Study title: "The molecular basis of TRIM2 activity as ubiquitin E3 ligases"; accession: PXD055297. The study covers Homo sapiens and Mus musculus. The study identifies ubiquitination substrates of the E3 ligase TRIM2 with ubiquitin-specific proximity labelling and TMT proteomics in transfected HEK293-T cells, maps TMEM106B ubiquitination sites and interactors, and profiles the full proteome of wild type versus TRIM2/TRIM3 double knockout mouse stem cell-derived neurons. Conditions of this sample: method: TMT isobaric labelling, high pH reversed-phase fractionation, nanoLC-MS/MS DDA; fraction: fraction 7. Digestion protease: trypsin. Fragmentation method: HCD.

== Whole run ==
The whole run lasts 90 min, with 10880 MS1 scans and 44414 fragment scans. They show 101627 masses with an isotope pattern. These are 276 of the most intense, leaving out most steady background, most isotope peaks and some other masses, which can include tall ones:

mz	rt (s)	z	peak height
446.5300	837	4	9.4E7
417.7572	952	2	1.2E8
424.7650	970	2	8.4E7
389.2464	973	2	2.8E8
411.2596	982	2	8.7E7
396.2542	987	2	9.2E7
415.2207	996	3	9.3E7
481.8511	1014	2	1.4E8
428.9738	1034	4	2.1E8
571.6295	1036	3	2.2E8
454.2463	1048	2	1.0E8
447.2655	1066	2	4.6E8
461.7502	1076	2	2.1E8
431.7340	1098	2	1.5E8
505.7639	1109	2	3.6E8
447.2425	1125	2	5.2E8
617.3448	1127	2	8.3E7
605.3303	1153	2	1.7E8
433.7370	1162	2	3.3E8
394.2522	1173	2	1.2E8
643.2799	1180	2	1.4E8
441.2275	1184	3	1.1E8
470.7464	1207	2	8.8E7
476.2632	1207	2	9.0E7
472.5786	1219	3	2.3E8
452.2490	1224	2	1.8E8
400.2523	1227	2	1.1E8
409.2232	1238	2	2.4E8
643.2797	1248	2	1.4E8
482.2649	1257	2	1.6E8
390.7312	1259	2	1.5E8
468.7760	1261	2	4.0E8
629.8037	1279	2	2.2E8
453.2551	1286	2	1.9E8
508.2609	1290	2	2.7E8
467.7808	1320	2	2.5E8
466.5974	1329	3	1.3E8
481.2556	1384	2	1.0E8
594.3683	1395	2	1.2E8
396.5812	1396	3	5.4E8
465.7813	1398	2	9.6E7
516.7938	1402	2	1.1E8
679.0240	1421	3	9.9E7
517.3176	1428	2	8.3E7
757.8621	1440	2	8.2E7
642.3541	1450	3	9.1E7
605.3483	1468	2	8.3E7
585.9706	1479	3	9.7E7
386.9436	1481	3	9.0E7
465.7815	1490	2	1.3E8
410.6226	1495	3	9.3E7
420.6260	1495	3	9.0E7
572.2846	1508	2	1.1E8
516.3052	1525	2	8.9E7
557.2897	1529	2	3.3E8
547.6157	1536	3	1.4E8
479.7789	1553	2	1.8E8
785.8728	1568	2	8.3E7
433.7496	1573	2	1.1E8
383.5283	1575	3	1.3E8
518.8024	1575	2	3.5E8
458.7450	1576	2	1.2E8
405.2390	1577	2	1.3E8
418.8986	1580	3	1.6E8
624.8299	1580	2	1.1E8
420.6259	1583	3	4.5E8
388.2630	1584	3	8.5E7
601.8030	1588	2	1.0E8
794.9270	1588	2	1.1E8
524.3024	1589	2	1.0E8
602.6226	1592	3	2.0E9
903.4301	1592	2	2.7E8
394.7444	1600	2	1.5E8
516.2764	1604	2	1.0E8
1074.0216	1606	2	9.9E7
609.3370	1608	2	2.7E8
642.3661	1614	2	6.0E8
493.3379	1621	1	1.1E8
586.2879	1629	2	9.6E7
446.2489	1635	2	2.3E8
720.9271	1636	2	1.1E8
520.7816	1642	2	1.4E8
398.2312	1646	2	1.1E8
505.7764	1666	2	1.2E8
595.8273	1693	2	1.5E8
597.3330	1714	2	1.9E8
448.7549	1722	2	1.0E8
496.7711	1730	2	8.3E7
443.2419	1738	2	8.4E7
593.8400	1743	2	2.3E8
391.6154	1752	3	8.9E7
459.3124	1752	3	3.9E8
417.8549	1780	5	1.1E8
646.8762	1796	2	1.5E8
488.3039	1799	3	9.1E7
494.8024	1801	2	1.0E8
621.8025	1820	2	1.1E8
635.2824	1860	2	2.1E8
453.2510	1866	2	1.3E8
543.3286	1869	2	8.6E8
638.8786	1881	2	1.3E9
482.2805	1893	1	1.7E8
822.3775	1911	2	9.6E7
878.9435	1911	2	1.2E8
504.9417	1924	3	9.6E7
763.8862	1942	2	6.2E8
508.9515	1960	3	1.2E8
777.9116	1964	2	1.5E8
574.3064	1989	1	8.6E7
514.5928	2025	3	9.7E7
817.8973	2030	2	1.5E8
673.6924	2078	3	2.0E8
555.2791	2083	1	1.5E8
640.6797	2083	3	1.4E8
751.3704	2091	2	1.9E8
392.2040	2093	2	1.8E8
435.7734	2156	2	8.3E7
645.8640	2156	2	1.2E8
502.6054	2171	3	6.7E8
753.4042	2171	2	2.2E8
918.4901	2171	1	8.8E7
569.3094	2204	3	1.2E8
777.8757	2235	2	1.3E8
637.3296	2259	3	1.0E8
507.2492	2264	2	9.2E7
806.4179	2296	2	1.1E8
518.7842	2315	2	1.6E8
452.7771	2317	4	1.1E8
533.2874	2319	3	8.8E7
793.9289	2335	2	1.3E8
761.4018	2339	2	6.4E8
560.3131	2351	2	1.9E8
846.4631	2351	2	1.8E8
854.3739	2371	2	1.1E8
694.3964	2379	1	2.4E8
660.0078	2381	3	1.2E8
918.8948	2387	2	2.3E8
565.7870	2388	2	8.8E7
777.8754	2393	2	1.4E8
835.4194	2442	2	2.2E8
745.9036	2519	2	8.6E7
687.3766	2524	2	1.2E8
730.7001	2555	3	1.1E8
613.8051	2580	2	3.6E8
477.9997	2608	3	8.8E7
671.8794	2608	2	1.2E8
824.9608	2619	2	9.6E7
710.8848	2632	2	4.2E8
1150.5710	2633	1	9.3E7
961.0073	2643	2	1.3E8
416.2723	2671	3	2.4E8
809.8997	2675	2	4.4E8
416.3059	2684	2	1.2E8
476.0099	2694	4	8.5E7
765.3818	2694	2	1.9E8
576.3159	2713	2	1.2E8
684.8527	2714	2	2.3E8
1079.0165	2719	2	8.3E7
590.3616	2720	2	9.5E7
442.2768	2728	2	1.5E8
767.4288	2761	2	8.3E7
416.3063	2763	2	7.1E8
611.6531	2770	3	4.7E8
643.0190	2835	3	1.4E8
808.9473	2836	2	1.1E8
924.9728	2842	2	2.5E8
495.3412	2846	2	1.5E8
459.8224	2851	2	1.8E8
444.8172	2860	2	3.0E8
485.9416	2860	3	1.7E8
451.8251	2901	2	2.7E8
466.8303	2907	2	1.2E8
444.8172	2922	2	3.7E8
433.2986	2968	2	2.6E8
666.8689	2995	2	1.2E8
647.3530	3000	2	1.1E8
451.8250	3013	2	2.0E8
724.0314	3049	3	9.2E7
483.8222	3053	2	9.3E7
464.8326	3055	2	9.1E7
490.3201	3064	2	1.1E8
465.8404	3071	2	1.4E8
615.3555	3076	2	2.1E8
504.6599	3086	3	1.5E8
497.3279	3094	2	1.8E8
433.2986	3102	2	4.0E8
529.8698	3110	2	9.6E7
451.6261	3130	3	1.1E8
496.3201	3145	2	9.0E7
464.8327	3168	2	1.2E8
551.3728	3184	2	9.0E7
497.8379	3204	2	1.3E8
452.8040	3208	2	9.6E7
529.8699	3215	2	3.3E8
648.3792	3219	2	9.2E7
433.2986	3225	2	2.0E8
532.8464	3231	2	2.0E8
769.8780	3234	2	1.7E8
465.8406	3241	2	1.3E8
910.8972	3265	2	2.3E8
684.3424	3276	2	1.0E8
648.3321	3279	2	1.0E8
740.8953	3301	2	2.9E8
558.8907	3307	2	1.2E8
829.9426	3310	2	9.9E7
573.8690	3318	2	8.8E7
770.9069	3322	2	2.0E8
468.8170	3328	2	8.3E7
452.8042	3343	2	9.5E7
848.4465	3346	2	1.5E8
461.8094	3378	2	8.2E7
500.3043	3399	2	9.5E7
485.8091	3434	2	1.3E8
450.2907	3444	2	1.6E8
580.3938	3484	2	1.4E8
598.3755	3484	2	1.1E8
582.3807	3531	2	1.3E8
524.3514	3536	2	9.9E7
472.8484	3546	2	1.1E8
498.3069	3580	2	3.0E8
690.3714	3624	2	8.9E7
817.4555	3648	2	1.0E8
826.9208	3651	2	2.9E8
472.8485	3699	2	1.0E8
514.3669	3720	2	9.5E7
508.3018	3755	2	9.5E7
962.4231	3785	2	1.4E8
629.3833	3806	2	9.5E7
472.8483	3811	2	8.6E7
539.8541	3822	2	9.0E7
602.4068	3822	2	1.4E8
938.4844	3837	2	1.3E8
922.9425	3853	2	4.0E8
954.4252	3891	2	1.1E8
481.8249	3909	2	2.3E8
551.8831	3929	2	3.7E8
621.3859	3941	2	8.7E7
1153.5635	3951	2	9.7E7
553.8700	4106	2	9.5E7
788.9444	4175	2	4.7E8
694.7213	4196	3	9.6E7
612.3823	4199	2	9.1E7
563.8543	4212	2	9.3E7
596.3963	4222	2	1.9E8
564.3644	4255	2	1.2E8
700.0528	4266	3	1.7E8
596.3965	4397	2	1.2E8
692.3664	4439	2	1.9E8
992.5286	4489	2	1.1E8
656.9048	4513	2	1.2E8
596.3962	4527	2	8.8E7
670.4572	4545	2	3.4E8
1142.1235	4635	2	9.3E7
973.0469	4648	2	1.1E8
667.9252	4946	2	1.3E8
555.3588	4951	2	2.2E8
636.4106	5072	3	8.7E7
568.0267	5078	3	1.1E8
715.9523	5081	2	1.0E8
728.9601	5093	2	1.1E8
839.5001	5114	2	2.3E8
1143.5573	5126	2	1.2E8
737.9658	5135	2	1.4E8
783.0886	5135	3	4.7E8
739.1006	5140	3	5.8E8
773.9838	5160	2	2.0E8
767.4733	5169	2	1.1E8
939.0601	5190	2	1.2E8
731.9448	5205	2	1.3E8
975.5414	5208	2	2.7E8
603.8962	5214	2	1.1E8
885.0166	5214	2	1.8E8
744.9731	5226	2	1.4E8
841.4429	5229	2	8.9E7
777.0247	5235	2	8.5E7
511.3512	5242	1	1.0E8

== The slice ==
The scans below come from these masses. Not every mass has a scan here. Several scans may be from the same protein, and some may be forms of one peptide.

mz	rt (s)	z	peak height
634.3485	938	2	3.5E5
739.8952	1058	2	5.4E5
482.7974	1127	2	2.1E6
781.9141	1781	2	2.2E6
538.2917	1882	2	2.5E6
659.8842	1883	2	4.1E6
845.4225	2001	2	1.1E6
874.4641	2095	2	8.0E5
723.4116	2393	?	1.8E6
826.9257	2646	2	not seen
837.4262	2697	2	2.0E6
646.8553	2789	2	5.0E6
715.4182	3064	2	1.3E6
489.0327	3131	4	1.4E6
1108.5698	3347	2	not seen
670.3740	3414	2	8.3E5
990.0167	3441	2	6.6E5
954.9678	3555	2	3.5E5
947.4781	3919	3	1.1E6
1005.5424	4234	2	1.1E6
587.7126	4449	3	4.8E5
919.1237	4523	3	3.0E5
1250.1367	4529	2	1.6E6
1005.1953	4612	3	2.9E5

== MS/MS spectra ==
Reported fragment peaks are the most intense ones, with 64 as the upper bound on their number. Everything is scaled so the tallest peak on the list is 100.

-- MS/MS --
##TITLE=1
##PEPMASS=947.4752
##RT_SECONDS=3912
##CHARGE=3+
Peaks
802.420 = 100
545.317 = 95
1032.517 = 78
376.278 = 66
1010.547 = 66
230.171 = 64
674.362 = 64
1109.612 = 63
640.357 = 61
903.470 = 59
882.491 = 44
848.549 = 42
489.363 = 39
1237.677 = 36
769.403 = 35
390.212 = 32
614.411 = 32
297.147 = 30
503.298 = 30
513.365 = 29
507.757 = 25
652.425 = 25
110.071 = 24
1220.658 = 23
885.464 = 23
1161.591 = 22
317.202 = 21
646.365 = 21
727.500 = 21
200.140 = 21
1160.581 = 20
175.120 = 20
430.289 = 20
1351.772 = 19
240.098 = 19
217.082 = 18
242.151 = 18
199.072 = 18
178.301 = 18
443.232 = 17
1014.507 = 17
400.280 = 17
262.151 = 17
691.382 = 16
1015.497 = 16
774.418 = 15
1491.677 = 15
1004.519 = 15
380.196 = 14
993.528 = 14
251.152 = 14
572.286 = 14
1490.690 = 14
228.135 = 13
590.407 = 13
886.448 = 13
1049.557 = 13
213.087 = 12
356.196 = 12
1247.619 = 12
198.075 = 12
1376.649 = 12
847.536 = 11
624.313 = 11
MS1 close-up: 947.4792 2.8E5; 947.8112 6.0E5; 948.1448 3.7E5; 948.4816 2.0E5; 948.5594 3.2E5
Rank 1: [+229.1629]-SLDEQTEQSENLQVQLEHLQSR
Certainty: very strong, 99%
Annotation:
- 110.071: imm. H
- 175.120: y1
- 199.072: internal-SE-H2O
- 200.140: internal-NL-CO
- 217.082: internal-SE
- 228.135: internal-NL
- 230.171: whole tag
- 242.151: internal-LQ
- 251.152: internal-HL
- 262.151: y2
- 317.202: b1
- 356.196: internal-NLQ
- 380.196: internal-LEH
- 390.212: y3
- 430.289: b2
- 503.298: y4
- 545.317: b3
- 640.357: y5
- 646.365: a4
- 674.362: b4
- 769.403: y6
- 802.420: b5
- 882.491: y7
- 885.464: b6-H2O
- 886.448: b6-NH3
- 903.470: b6
- 993.528: y8-NH3
- 1004.519: a7
- 1010.547: y8
- 1014.507: b7-H2O
- 1015.497: b7-NH3
- 1032.517: b7
- 1109.612: y9
- 1160.581: b8
- 1161.591: b8 isotope
- 1220.658: y10-NH3
- 1237.677: y10
- 1247.619: b9
- 1376.649: b10
- 1490.690: b11

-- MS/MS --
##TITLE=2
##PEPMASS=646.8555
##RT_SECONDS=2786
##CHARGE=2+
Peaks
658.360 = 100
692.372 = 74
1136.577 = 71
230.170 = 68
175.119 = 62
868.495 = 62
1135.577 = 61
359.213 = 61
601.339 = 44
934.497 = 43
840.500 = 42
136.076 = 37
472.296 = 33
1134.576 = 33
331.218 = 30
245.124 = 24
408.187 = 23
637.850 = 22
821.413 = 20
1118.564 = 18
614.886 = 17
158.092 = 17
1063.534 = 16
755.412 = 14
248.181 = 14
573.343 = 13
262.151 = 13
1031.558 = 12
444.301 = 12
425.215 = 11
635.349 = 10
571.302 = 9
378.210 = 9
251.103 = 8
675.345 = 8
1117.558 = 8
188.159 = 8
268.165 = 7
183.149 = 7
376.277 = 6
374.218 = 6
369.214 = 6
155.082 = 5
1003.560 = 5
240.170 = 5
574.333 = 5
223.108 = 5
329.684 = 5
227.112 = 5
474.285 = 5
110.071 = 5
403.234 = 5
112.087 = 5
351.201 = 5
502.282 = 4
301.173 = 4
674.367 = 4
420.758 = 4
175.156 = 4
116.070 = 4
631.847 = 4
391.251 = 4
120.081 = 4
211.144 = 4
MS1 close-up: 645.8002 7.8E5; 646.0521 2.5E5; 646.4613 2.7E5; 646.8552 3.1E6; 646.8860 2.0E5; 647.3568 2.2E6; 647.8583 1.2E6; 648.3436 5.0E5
Rank 1: [+229.1629]-ELEGPIYSR
Certainty: very strong, 99%
Annotation:
- 112.087: imm. R-NH3
- 136.076: imm. Y
- 155.082: internal-GP
- 158.092: y1-NH3
- 175.119: y1
- 183.149: internal-PI-CO
- 211.144: internal-PI
- 223.108: internal-YS-CO
- 230.170: whole tag
- 245.124: y2-NH3
- 251.103: internal-YS
- 262.151: y2
- 268.165: internal-GPI
- 331.218: a1
- 359.213: b1
- 408.187: y3-NH3
- 425.215: y3
- 444.301: a2
- 472.296: b2
- 573.343: a3
- 601.339: b3
- 635.349: y5
- 637.850: precursor-H2O²⁺
- 658.360: b4
- 674.367: y6-H2O
- 675.345: y6-NH3
- 692.372: y6
- 755.412: b5
- 821.413: y7
- 840.500: a6
- 868.495: b6
- 934.497: y8
- 1003.560: a7
- 1031.558: b7

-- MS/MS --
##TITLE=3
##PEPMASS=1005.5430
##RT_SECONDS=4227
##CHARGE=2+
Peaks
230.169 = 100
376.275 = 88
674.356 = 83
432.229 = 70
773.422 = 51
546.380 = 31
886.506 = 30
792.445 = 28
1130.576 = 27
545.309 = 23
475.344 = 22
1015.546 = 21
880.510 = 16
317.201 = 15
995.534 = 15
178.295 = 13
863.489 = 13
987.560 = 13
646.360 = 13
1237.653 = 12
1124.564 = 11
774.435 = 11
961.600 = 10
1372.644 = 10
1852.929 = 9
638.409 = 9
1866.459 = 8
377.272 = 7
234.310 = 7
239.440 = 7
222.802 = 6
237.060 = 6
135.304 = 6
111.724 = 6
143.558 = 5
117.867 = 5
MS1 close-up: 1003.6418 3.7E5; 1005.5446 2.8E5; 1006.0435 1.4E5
Rank 1: [+229.1629]-SDLEVLEDQNYVK[+229.1629]
Certainty: very strong, 99%
Annotation:
- 230.169: whole tag
- 317.201: b1
- 376.275: y1
- 432.229: b2
- 475.344: y2
- 545.309: b3
- 638.409: y3
- 646.360: a4
- 674.356: b4
- 773.422: b5
- 863.489: y5-NH3
- 880.510: y5
- 886.506: b6
- 987.560: a7
- 995.534: y6
- 1015.546: b7
- 1124.564: y7
- 1130.576: b8
- 1237.653: y8

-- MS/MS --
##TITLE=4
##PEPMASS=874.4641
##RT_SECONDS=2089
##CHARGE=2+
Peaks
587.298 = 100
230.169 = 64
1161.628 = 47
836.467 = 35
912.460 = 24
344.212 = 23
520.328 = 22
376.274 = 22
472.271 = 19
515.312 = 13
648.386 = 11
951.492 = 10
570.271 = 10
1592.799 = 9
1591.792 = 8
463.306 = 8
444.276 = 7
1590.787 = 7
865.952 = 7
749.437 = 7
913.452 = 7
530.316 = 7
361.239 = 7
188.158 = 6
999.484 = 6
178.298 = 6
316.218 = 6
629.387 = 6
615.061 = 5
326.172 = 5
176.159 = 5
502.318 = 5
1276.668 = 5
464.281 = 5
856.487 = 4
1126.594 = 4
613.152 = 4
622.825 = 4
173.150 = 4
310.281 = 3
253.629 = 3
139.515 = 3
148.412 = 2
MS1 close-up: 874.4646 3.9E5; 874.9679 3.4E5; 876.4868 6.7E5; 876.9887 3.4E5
Rank 1: [+229.1629]-NQDPLDSTQGSK[+229.1629]
Certainty: very strong, 99%
Annotation:
- 230.169: whole tag
- 316.218: a1
- 326.172: internal-DPL
- 344.212: b1
- 376.274: y1
- 444.276: a2
- 463.306: y2
- 472.271: b2
- 502.318: y3-H2O
- 520.328: y3
- 570.271: b3-NH3
- 587.298: b3
- 648.386: y4
- 749.437: y5
- 836.467: y6
- 865.952: precursor-NH3²⁺
- 912.460: b6
- 951.492: y7
- 999.484: b7
- 1161.628: y9

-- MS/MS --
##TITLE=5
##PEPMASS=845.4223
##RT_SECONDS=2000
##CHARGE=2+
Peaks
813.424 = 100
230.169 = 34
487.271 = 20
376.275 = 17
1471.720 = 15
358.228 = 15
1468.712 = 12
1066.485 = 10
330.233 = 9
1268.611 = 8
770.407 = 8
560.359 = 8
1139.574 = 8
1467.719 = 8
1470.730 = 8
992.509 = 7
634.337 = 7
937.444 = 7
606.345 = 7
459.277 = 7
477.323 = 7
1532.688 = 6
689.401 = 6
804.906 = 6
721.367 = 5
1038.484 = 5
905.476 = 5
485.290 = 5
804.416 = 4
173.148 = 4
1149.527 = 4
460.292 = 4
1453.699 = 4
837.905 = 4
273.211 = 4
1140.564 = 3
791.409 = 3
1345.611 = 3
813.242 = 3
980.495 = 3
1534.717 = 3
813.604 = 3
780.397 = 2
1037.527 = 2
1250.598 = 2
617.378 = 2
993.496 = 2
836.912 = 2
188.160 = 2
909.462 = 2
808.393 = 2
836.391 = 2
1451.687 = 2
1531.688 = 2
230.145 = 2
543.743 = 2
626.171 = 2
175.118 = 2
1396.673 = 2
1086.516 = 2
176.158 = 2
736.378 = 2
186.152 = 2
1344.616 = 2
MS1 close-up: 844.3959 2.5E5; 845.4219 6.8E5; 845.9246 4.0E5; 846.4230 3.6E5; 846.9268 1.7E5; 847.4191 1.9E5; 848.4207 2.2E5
Rank 1: [+229.1629]-QEFSSEEM[+15.9949]TK[+229.1629]
Certainty: very strong, 99%
Annotation:
- 230.169: whole tag
- 330.233: a1
- 358.228: b1
- 376.275: y1
- 459.277: a2
- 460.292: y2-NH3
- 477.323: y2
- 487.271: b2
- 560.359: y3-CH4SO
- 606.345: a3
- 634.337: b3
- 689.401: y4-CH4SO
- 721.367: b4
- 736.378: y4-NH3
- 808.393: b5
- 813.424: precursor-CH4SO²⁺
- 836.912: precursor-NH3²⁺
- 905.476: y6-CH4SO
- 937.444: b6
- 992.509: y7-CH4SO
- 1038.484: y7-H2O
- 1066.485: b7
- 1139.574: y8-CH4SO
- 1149.527: b8-CH4SO
- 1268.611: y9-CH4SO

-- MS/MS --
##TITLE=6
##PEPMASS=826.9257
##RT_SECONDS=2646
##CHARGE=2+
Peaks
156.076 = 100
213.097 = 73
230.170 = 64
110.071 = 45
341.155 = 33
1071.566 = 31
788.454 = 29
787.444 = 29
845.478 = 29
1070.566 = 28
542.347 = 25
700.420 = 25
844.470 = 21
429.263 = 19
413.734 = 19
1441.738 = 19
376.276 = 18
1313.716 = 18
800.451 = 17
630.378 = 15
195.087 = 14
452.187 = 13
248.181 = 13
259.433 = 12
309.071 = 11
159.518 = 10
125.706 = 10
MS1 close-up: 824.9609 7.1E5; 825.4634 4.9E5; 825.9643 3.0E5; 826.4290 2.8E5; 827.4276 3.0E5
Rank 1: [+229.1629]-AGAISASGPELEGAGH
Certainty: very strong, 99%
Annotation:
- 110.071: imm. H
- 156.076: y1
- 195.087: y2-H2O
- 213.097: y2
- 230.170: whole tag
- 341.155: y4
- 429.263: b3
- 452.187: y5-H2O
- 542.347: b4
- 700.420: b6
- 787.444: b7
- 788.454: b7 isotope
- 844.470: b8
- 1070.566: b10
- 1071.566: b10 isotope

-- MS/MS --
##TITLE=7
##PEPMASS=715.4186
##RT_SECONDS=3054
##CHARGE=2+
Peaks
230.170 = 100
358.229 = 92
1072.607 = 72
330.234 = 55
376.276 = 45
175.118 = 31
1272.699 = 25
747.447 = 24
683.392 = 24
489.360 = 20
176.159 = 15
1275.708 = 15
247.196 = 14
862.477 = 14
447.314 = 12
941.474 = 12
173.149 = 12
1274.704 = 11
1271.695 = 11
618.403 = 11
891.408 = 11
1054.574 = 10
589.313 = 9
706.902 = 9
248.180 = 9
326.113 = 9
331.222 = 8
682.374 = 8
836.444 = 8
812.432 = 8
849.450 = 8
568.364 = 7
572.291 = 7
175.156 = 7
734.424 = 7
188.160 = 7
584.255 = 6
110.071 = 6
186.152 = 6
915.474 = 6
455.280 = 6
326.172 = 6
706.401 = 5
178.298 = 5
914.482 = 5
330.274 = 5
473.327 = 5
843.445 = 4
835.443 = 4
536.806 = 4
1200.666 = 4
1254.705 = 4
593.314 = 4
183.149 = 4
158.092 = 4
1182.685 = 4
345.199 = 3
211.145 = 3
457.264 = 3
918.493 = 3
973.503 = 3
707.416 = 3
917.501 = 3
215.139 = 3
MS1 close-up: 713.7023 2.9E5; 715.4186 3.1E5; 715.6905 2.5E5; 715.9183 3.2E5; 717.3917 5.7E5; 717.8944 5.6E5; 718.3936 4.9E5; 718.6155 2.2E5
Rank 1: unknown

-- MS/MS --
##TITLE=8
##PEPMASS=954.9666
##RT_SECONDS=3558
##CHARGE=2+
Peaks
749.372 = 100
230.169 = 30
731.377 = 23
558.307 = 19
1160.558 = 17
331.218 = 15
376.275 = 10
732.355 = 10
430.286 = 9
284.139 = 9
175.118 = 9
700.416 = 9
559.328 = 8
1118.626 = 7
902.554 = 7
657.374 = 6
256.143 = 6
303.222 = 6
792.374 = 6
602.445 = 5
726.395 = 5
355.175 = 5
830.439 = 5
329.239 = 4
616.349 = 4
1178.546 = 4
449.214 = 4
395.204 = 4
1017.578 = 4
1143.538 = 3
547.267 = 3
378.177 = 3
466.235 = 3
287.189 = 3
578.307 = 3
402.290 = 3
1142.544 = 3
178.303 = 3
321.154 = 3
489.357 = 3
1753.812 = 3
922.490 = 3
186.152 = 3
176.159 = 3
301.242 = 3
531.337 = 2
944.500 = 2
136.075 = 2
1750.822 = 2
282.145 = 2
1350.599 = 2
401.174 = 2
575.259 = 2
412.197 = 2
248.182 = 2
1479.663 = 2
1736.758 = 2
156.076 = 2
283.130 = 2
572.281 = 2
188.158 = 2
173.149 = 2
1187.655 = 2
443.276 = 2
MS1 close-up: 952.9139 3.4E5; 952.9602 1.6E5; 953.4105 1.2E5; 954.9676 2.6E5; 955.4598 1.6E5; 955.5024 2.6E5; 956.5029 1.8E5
Rank 1: [+229.1629]-TVEGDVNTDPWAGYR
Certainty: very strong, 99%
Annotation:
- 136.075: imm. Y
- 175.118: y1
- 230.169: whole tag
- 256.143: internal-PW-CO
- 284.139: internal-PW
- 303.222: a1
- 321.154: y2-NH3
- 331.218: b1
- 355.175: internal-PWA
- 378.177: y3-NH3
- 395.204: y3
- 402.290: a2
- 412.197: internal-PWAG
- 430.286: b2
- 449.214: y4-NH3
- 466.235: y4
- 531.337: a3
- 559.328: b3
- 575.259: internal-PWAGY
- 616.349: b4
- 731.377: b5
- 732.355: y6-NH3
- 749.372: y6
- 830.439: b6
- 944.500: b7
- 1142.544: b9-H2O
- 1143.538: b9-NH3
- 1160.558: b9
- 1178.546: y10
- 1350.599: y12
- 1479.663: y13

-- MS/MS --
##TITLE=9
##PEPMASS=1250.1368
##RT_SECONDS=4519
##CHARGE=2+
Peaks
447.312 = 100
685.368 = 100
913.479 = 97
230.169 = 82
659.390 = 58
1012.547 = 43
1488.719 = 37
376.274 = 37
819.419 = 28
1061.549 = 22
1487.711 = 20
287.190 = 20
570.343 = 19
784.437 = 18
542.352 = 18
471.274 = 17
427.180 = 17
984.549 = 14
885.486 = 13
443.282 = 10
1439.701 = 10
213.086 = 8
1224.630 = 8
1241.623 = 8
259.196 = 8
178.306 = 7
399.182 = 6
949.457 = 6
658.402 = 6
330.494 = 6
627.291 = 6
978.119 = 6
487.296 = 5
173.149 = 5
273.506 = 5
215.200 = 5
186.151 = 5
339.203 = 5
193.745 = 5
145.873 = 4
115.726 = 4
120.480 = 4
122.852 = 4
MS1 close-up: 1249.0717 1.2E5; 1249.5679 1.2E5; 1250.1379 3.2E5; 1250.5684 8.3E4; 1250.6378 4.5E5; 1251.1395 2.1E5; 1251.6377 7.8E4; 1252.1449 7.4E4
Rank 1: [+229.1629]-GPSVDVEVPDVDLEC[+57.0215]PDAK[+229.1629]
Certainty: very strong, 99%
Annotation:
- 213.086: internal-PD
- 230.169: whole tag
- 259.196: a1
- 287.190: b1
- 376.274: y1
- 427.180: internal-PDVD
- 443.282: a3
- 447.312: y2
- 471.274: b3
- 542.352: a4
- 570.343: b4
- 659.390: y4
- 685.368: b5
- 784.437: b6
- 819.419: y5
- 885.486: a7
- 913.479: b7
- 984.549: a8
- 1012.547: b8
- 1061.549: y7
- 1224.630: b10
- 1241.623: precursor-NH3²⁺
- 1487.711: y11

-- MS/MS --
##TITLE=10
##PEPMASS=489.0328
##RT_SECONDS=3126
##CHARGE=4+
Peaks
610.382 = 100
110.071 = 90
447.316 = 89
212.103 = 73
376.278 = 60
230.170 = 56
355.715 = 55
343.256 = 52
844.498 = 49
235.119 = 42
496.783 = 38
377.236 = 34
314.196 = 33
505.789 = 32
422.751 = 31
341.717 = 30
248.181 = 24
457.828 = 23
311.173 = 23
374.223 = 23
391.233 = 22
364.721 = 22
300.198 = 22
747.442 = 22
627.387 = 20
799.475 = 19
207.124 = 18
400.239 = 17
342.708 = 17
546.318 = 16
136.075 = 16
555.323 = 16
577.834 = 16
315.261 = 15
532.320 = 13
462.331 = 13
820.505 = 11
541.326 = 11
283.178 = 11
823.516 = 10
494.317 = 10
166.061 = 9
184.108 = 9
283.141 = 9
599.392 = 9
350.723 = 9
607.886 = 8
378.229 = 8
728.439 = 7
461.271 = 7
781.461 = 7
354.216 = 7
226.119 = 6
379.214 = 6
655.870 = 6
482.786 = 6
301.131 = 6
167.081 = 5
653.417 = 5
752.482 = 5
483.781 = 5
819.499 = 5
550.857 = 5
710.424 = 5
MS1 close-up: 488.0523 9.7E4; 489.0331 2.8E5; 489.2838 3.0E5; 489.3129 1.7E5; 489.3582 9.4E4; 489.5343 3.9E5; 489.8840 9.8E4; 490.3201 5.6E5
Rank 1: [+229.1629]-LFHTAPNVPHYAK[+229.1629]
Certainty: very strong, 99%
Annotation:
- 110.071: imm. H
- 136.075: imm. Y
- 184.108: internal-PN-CO
- 207.124: internal-PH-CO
- 212.103: internal-PN
- 230.170: whole tag
- 235.119: internal-PH
- 283.141: internal-APN
- 301.131: internal-HY
- 311.173: internal-PNV
- 314.196: b3²⁺
- 315.261: a1
- 343.256: b1
- 355.715: b4-H2O²⁺
- 364.721: b4²⁺
- 374.223: y4²⁺
- 376.278: y1
- 391.233: b5-H2O²⁺
- 400.239: b5²⁺
- 422.751: y5²⁺
- 447.316: y2
- 462.331: a2
- 496.783: b7-H2O²⁺
- 505.789: b7²⁺
- 546.318: b8-H2O²⁺
- 555.323: b8²⁺
- 577.834: y8²⁺
- 599.392: a3
- 610.382: y3
- 627.387: b3
- 710.424: b4-H2O
- 728.439: b4
- 747.442: y4
- 781.461: b5-H2O
- 799.475: b5
- 844.498: y5

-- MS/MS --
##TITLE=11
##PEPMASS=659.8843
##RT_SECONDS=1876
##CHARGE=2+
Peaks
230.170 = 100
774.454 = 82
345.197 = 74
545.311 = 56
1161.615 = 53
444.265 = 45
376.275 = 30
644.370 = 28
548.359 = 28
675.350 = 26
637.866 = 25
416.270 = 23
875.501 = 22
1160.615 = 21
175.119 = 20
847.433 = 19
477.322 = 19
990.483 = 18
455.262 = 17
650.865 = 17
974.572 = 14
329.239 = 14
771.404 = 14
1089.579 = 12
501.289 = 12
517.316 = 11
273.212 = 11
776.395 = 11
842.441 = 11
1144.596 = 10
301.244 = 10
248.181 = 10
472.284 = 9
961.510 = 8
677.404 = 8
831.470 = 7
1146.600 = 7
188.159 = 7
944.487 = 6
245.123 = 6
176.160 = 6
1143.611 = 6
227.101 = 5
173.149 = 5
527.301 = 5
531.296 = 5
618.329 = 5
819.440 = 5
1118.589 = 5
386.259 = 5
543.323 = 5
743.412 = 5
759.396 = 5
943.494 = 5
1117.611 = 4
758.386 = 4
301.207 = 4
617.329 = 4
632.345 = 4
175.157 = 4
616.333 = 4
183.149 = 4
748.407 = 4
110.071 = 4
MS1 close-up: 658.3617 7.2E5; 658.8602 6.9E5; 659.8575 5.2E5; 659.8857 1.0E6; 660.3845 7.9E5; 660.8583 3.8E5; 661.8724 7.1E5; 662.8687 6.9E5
Rank 1: [+229.1629]-DVTPEATK[+229.1629]
Certainty: very strong, 99%
Annotation:
- 227.101: internal-PE
- 230.170: whole tag
- 345.197: b1
- 376.275: y1
- 416.270: a2
- 444.265: b2
- 477.322: y2
- 517.316: a3
- 527.301: b3-H2O
- 545.311: b3
- 548.359: y3
- 677.404: y4
- 743.412: a5
- 771.404: b5
- 774.454: y5
- 842.441: b6
- 875.501: y6
- 943.494: b7
- 974.572: y7
Another precursor seems to contribute: [+229.1629]-VGSSDTAPLSR (2+), giving y1 175.119, b2 386.259, y4 472.284, y5 543.323, y6 644.370, b5 675.350, y7 759.396, b6 776.395, b7 847.433, b8 944.487, y10 990.483, b10 1144.596

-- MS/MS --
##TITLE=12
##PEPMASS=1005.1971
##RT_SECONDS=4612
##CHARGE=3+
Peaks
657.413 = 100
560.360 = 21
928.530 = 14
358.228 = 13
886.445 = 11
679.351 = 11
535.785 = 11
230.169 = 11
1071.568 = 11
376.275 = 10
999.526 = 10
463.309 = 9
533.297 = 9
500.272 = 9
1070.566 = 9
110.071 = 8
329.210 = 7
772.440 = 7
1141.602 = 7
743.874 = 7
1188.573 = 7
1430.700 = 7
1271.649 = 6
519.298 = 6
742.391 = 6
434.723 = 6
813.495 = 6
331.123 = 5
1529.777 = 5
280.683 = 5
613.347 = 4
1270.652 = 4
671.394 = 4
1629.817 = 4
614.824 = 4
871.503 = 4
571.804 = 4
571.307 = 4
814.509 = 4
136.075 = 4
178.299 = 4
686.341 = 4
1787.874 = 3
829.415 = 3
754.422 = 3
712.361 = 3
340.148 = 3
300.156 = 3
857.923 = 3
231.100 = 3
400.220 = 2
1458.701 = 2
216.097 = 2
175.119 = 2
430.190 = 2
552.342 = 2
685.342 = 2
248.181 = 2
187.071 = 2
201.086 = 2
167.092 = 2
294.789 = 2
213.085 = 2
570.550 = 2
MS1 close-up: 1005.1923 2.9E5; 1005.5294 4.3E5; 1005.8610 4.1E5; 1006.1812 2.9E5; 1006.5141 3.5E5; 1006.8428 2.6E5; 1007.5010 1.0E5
Rank 1: [+229.1629]-QPSAESGLAAETSAVSQDLEGVPPSK[+229.1629]
Certainty: very strong, 99%
Annotation:
- 187.071: internal-EG
- 201.086: internal-AE
- 216.097: internal-SQ
- 230.169: whole tag
- 280.683: y3²⁺
- 300.156: internal-LEG
- 329.210: y4²⁺
- 331.123: internal-SQD
- 358.228: b1
- 376.275: y1
- 430.190: internal-VSQD
- 463.309: y2
- 560.360: y3
- 613.347: b4
- 657.413: y4
- 742.391: b5
- 813.495: y6
- 829.415: b6
- 886.445: b7
- 999.526: b8
- 1070.566: b9
- 1071.568: b9 isotope
- 1141.602: b10
- 1270.652: b11
- 1271.649: y24-NH3²⁺
- 1529.777: b14
Another precursor seems to contribute: [+229.1629]-AAGLETVGHYEEVELTESSVNLGPER (3+), giving y1 175.119, b5 671.394, b6 772.440, b7 871.503, b8 928.530

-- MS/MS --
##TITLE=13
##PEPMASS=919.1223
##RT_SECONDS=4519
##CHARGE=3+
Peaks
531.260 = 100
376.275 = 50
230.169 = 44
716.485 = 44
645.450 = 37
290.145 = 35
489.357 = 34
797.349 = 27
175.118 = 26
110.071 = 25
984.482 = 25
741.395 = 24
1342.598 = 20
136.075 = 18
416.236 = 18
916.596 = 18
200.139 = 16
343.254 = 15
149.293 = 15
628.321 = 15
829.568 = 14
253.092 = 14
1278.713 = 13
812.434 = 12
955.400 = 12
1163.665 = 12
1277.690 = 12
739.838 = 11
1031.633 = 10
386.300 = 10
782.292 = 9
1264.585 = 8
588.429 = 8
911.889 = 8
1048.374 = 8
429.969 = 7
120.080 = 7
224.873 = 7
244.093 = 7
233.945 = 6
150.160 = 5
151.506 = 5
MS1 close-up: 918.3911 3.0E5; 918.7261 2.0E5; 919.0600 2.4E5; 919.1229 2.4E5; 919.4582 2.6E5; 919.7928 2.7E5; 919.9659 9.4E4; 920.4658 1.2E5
Rank 1: [+229.1629]-GEDPLAGDQNDHDMDSIAGVLK[+229.1629]
Certainty: very strong, 99%
Annotation:
- 110.071: imm. H
- 230.169: whole tag
- 244.093: internal-DQ
- 253.092: internal-DH
- 376.275: y1
- 416.236: b2
- 489.357: y2
- 531.260: b3
- 588.429: y3
- 628.321: b4
- 645.450: y4
- 716.485: y5
- 739.838: b12²⁺
- 741.395: b5
- 797.349: b13²⁺
- 812.434: b6
- 829.568: y6
- 916.596: y7
- 955.400: b16-NH3²⁺
- 984.482: b8
- 1031.633: y8
- 1277.690: y10

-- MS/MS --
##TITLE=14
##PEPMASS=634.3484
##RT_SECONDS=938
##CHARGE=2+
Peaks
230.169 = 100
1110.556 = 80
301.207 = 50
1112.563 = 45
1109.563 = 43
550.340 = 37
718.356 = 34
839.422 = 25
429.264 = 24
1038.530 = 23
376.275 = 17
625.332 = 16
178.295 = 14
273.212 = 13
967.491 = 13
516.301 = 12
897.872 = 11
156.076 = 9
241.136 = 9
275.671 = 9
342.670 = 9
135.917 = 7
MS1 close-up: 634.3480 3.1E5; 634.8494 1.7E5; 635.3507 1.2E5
Rank 1: [+229.1629]-AQSSDSSK[+229.1629]
Certainty: very strong, 99%
Annotation:
- 230.169: whole tag
- 273.212: a1
- 301.207: b1
- 376.275: y1
- 429.264: b2
- 516.301: b3
- 550.340: y3
- 718.356: b5
- 839.422: y6
- 967.491: y7

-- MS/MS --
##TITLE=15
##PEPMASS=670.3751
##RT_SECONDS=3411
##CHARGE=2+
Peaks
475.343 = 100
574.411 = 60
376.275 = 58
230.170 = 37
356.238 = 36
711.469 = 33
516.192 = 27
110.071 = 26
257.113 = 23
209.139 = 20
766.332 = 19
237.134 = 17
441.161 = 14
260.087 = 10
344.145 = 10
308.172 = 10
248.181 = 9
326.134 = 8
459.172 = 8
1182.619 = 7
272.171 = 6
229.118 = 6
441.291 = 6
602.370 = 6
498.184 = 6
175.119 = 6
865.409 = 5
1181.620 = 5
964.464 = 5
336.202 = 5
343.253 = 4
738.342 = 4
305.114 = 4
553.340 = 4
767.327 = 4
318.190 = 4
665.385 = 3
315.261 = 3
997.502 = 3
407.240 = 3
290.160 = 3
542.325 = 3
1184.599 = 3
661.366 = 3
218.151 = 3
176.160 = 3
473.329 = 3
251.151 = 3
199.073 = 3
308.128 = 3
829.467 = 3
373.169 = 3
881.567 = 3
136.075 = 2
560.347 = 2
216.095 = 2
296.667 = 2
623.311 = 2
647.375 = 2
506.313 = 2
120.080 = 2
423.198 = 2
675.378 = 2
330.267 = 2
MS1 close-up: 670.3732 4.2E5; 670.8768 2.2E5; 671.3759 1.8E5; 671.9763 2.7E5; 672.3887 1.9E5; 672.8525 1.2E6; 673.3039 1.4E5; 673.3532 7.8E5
Rank 1: none found

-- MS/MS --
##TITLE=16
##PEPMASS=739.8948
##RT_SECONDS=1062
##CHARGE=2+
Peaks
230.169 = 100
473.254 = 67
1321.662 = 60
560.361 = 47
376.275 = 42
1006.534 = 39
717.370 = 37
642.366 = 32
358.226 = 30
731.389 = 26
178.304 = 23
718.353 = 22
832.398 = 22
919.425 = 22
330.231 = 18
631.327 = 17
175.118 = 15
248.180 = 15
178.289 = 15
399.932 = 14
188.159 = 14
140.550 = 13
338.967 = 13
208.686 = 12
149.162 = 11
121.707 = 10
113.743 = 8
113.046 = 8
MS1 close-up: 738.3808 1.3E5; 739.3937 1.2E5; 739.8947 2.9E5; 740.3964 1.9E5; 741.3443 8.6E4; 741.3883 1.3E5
Rank 1: [+229.1629]-QDGTSNSPSK[+229.1629]
Certainty: very strong, 99%
Annotation:
- 230.169: whole tag
- 330.231: a1
- 358.226: b1
- 376.275: y1
- 473.254: b2
- 560.361: y3
- 631.327: b4
- 718.353: b5
- 731.389: precursor-NH3²⁺
- 832.398: b6
- 919.425: b7
- 1006.534: y8

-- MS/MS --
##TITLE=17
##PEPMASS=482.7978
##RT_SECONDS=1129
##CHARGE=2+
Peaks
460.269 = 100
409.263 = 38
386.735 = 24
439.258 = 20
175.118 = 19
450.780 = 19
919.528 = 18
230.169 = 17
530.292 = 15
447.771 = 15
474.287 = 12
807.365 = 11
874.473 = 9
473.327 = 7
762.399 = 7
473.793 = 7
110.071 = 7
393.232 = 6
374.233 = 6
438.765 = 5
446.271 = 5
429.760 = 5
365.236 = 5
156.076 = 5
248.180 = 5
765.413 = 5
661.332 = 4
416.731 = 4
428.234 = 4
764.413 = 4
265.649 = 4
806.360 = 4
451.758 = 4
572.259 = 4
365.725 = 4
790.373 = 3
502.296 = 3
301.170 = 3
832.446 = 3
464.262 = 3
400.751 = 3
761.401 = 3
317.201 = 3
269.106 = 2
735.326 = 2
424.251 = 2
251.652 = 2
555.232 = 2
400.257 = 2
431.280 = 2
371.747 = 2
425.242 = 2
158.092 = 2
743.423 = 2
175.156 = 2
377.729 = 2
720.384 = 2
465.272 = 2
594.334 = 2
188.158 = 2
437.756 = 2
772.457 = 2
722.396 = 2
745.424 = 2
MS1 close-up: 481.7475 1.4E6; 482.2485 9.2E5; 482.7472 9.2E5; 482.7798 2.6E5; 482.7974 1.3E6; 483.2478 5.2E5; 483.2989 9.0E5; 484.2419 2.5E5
Rank 1: unassigned

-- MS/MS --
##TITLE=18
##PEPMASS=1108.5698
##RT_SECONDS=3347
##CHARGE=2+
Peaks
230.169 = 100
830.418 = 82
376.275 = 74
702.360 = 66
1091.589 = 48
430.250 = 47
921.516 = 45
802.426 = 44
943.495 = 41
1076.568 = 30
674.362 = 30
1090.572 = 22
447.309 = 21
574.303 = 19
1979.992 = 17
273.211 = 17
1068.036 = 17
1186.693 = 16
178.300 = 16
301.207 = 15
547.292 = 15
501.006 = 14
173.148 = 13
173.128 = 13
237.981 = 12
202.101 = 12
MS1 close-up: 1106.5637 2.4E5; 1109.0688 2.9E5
Rank 1: no peptide assigned

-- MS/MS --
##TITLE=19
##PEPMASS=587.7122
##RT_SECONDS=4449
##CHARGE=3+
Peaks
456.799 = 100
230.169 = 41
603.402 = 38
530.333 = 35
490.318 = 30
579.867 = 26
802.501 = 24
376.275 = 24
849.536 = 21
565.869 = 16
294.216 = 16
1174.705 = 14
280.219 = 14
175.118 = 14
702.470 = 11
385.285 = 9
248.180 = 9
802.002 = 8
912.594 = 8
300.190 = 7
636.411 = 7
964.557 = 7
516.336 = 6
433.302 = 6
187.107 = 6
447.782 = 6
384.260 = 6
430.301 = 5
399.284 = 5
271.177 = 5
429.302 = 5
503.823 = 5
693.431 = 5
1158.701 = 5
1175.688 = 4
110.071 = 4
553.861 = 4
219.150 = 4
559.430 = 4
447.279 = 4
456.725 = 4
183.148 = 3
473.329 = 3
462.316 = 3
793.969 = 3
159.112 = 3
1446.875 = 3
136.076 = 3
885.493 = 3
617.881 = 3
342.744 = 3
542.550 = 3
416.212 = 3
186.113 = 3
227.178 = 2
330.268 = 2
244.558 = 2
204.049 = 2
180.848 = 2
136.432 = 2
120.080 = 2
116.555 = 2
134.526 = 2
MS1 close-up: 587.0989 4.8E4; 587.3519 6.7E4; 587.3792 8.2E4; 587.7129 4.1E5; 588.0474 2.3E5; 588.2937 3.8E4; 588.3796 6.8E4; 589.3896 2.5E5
Rank 1: [+229.1629]-K[+229.1629]PIDFVLNK[+229.1629]
Certainty: very strong, 99%
Annotation:
- 120.080: imm. F
- 230.169: whole tag
- 294.216: b1²⁺
- 342.744: b2²⁺
- 376.275: y1
- 399.284: b3²⁺
- 456.799: b4²⁺
- 490.318: y2
- 530.333: b5²⁺
- 559.430: a1
- 579.867: b6²⁺
- 603.402: y3
- 636.411: b7²⁺
- 693.431: b8²⁺
- 702.470: y4
- 849.536: y5
- 912.594: b4
- 964.557: y6
- 1174.705: y8

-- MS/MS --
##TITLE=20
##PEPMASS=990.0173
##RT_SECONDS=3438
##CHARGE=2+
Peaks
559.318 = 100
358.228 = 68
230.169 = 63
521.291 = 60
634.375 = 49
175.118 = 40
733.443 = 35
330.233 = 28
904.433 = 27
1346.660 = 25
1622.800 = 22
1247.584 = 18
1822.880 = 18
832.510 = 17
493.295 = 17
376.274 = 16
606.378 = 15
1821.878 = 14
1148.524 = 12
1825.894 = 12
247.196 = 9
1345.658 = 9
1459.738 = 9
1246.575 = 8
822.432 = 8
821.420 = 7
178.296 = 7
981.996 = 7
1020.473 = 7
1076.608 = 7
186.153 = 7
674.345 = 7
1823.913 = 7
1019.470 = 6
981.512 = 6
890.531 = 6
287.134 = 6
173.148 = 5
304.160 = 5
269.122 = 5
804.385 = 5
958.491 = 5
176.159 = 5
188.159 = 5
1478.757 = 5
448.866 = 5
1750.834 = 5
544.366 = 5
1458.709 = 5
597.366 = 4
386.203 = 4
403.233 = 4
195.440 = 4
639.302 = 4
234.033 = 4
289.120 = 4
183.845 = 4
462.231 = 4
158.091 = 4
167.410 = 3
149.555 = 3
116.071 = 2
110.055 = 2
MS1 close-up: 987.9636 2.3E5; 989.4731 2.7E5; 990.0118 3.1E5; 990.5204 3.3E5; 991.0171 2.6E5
Rank 1: [+229.1629]-QYIVVQDTEDGVVER
Certainty: very strong, 99%
Annotation:
- 158.091: y1-NH3
- 175.118: y1
- 230.169: whole tag
- 287.134: y2-NH3
- 304.160: y2
- 330.233: a1
- 358.228: b1
- 386.203: y3-NH3
- 403.233: y3
- 493.295: a2
- 521.291: b2
- 559.318: y5
- 606.378: a3
- 634.375: b3
- 674.345: y6
- 733.443: b4
- 832.510: b5
- 904.433: y8
- 981.512: precursor-NH3²⁺
- 1019.470: y9
- 1020.473: y9 isotope
- 1246.575: y11
- 1345.658: y12
- 1459.738: b11-H2O

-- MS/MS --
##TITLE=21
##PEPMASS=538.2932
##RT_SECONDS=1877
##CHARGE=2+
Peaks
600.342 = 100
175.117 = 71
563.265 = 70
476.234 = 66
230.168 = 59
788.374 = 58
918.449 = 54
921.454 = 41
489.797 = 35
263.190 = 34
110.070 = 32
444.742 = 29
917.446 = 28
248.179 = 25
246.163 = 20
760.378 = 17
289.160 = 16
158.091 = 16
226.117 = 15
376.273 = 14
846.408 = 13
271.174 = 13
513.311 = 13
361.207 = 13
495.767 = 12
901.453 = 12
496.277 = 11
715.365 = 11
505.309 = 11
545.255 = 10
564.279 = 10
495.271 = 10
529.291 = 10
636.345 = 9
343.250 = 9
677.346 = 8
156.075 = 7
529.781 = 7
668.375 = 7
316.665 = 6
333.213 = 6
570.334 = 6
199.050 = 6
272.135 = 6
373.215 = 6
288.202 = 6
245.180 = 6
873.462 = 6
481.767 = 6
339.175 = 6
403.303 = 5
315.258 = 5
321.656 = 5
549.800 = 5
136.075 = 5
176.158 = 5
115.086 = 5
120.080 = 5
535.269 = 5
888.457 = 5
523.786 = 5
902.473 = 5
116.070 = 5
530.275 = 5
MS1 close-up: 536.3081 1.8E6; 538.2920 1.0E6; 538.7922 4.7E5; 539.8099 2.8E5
Rank 1: [+229.1629]-MDSPQIR
Certainty: strong, 95%
Annotation:
- 158.091: y1-NH3
- 175.117: y1
- 226.117: internal-PQ
- 230.168: whole tag
- 271.174: y2-NH3
- 288.202: y2
- 333.213: a1
- 361.207: b1
- 476.234: b2
- 496.277: y4-NH3
- 513.311: y4
- 529.781: precursor-NH3²⁺
- 535.269: a3
- 545.255: b3-H2O
- 563.265: b3
- 600.342: y5
- 715.365: y6
- 760.378: a5
- 788.374: b5
- 873.462: a6
- 901.453: b6

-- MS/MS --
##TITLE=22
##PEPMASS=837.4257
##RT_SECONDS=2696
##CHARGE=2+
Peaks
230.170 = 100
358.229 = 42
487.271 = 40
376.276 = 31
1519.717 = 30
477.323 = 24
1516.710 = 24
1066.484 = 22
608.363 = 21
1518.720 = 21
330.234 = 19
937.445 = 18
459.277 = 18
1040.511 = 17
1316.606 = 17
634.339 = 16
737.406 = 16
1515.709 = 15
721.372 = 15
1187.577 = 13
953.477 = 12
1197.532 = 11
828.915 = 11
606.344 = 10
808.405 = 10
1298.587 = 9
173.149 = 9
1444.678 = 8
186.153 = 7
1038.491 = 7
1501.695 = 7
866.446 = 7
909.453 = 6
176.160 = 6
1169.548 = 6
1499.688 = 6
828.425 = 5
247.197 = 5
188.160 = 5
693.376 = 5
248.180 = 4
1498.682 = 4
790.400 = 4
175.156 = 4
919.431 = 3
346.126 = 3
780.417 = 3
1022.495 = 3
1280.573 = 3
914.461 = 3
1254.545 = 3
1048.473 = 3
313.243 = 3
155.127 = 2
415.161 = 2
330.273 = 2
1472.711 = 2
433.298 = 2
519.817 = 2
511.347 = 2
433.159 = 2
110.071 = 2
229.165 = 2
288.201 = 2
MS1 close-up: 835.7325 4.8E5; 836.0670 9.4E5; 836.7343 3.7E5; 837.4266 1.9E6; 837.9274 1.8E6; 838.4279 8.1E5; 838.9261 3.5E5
Against scan 5, the neutral mass is about 15.99 Da lighter. Recurring here: that scan's b2, b3, b4, b5, b6, b7, y1 and y2.
Rank 1: [+229.1629]-QEFSSEEMTK[+229.1629]
Certainty: very strong, 99%
Annotation:
- 230.170: whole tag
- 330.234: a1
- 346.126: internal-SEE
- 358.229: b1
- 376.276: y1
- 433.159: internal-SSEE
- 459.277: a2
- 477.323: y2
- 487.271: b2
- 606.344: a3
- 608.363: y3
- 634.339: b3
- 693.376: a4
- 721.372: b4
- 737.406: y4
- 790.400: b5-H2O
- 808.405: b5
- 828.425: precursor-H2O²⁺
- 828.915: precursor-NH3²⁺
- 866.446: y5
- 909.453: a6
- 919.431: b6-H2O
- 937.445: b6
- 953.477: y6
- 1022.495: y7-H2O
- 1038.491: a7
- 1040.511: y7
- 1048.473: b7-H2O
- 1066.484: b7
- 1187.577: y8
- 1197.532: b8
- 1280.573: b9-H2O
- 1298.587: b9

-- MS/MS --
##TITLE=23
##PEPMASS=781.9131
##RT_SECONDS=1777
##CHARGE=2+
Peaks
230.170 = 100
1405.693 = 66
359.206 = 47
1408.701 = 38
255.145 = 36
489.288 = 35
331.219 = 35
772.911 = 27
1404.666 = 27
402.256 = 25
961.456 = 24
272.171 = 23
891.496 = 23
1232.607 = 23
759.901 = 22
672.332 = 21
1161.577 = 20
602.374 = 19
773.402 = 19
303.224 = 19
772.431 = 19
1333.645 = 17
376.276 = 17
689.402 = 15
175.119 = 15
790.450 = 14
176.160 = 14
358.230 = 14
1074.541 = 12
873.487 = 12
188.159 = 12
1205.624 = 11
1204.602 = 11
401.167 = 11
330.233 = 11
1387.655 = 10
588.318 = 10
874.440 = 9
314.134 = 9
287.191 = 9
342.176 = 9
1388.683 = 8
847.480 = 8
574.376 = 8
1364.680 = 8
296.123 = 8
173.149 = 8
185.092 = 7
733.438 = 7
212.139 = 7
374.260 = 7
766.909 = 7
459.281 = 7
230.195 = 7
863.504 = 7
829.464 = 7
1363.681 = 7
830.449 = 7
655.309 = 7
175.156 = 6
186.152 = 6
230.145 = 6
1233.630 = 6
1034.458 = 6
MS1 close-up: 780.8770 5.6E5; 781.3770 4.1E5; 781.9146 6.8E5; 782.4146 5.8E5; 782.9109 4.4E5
Rank 1: [+229.1629]-TASLSTTPSESPR
Certainty: very strong, 99%
Annotation:
- 175.119: y1
- 185.092: internal-PS
- 230.170: whole tag
- 255.145: y2-NH3
- 272.171: y2
- 296.123: internal-PSE-H2O
- 303.224: a1
- 314.134: internal-PSE
- 331.219: b1
- 342.176: y3-NH3
- 359.206: y3
- 374.260: a2
- 401.167: internal-PSES
- 402.256: b2
- 489.288: b3
- 574.376: a4
- 602.374: b4
- 655.309: y6-NH3
- 672.332: y6
- 689.402: b5
- 772.431: b6-H2O
- 772.911: precursor-H2O²⁺
- 773.402: precursor-NH3²⁺
- 790.450: b6
- 863.504: a7
- 873.487: b7-H2O
- 891.496: b7
- 961.456: y9
- 1074.541: y10
- 1161.577: y11
- 1232.607: y12

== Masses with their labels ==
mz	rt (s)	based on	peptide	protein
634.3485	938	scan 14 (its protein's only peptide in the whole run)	[+229.1629]-AQSSDSSK[+229.1629]	Vps51 (rests on one peptide)
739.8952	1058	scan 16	[+229.1629]-QDGTSNSPSK[+229.1629]	Znf800
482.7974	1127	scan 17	not assigned	-
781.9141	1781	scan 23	[+229.1629]-TASLSTTPSESPR	Gphn
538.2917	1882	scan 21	[+229.1629]-MDSPQIR	Srgap2
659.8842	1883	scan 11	[+229.1629]-DVTPEATK[+229.1629]	Gphn
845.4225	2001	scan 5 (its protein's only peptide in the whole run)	[+229.1629]-QEFSSEEM[+15.9949]TK[+229.1629]	Vcam1 (rests on one peptide)
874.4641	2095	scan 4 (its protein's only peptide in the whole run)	[+229.1629]-NQDPLDSTQGSK[+229.1629]	Washc2 (rests on one peptide)
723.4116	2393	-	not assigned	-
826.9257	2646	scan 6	[+229.1629]-AGAISASGPELEGAGH	Ahnak
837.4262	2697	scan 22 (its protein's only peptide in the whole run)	[+229.1629]-QEFSSEEMTK[+229.1629]	Vcam1 (rests on one peptide)
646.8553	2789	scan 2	[+229.1629]-ELEGPIYSR	Srgap2
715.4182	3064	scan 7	not assigned	-
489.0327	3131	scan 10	[+229.1629]-LFHTAPNVPHYAK[+229.1629]	Metap1
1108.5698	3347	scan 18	not assigned	-
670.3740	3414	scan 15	not assigned	-
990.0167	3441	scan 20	[+229.1629]-QYIVVQDTEDGVVER	Srgap2
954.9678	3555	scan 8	[+229.1629]-TVEGDVNTDPWAGYR	Metap1
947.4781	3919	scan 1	[+229.1629]-SLDEQTEQSENLQVQLEHLQSR	Ccdc102a
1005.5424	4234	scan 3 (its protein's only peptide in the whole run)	[+229.1629]-SDLEVLEDQNYVK[+229.1629]	Orc2 (rests on one peptide)
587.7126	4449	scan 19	[+229.1629]-K[+229.1629]PIDFVLNK[+229.1629]	Znf800
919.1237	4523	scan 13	[+229.1629]-GEDPLAGDQNDHDMDSIAGVLK[+229.1629]	Srgap2
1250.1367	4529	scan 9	[+229.1629]-GPSVDVEVPDVDLEC[+57.0215]PDAK[+229.1629]	Ahnak
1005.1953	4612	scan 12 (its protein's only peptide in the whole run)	[+229.1629]-QPSAESGLAAETSAVSQDLEGVPPSK[+229.1629]	Bcl7a (rests on one peptide)

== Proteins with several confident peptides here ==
- Scans 2, 13, 20 and 21: 4 peptides of SLIT-ROBO Rho GTPase-activating protein 2 (Srgap2, Q91Z67). These scans cover residues 545-566, 684-692, 780-794 and 914-920 of its 1071 residues.
- Scans 6 and 9: 2 peptides of AHNAK nucleoprotein (Ahnak, E9Q616). These scans cover residues 228-243 and 1998-2016 of its 5656 residues.
- Scans 8 and 10: 2 peptides of Methionine aminopeptidase 1 (Metap1, Q8BP48). These scans cover residues 68-82 and 299-311 of its 386 residues.
- Scans 11 and 23: 2 peptides of Gephyrin (Gphn, Q8BUV3). These scans cover residues 94-101 and 260-272 of its 769 residues.
- Scans 16 and 19: 2 peptides of Zinc finger protein 800 (Znf800, Q0VEE6). These scans cover residues 561-569 and 587-596 of its 662 residues.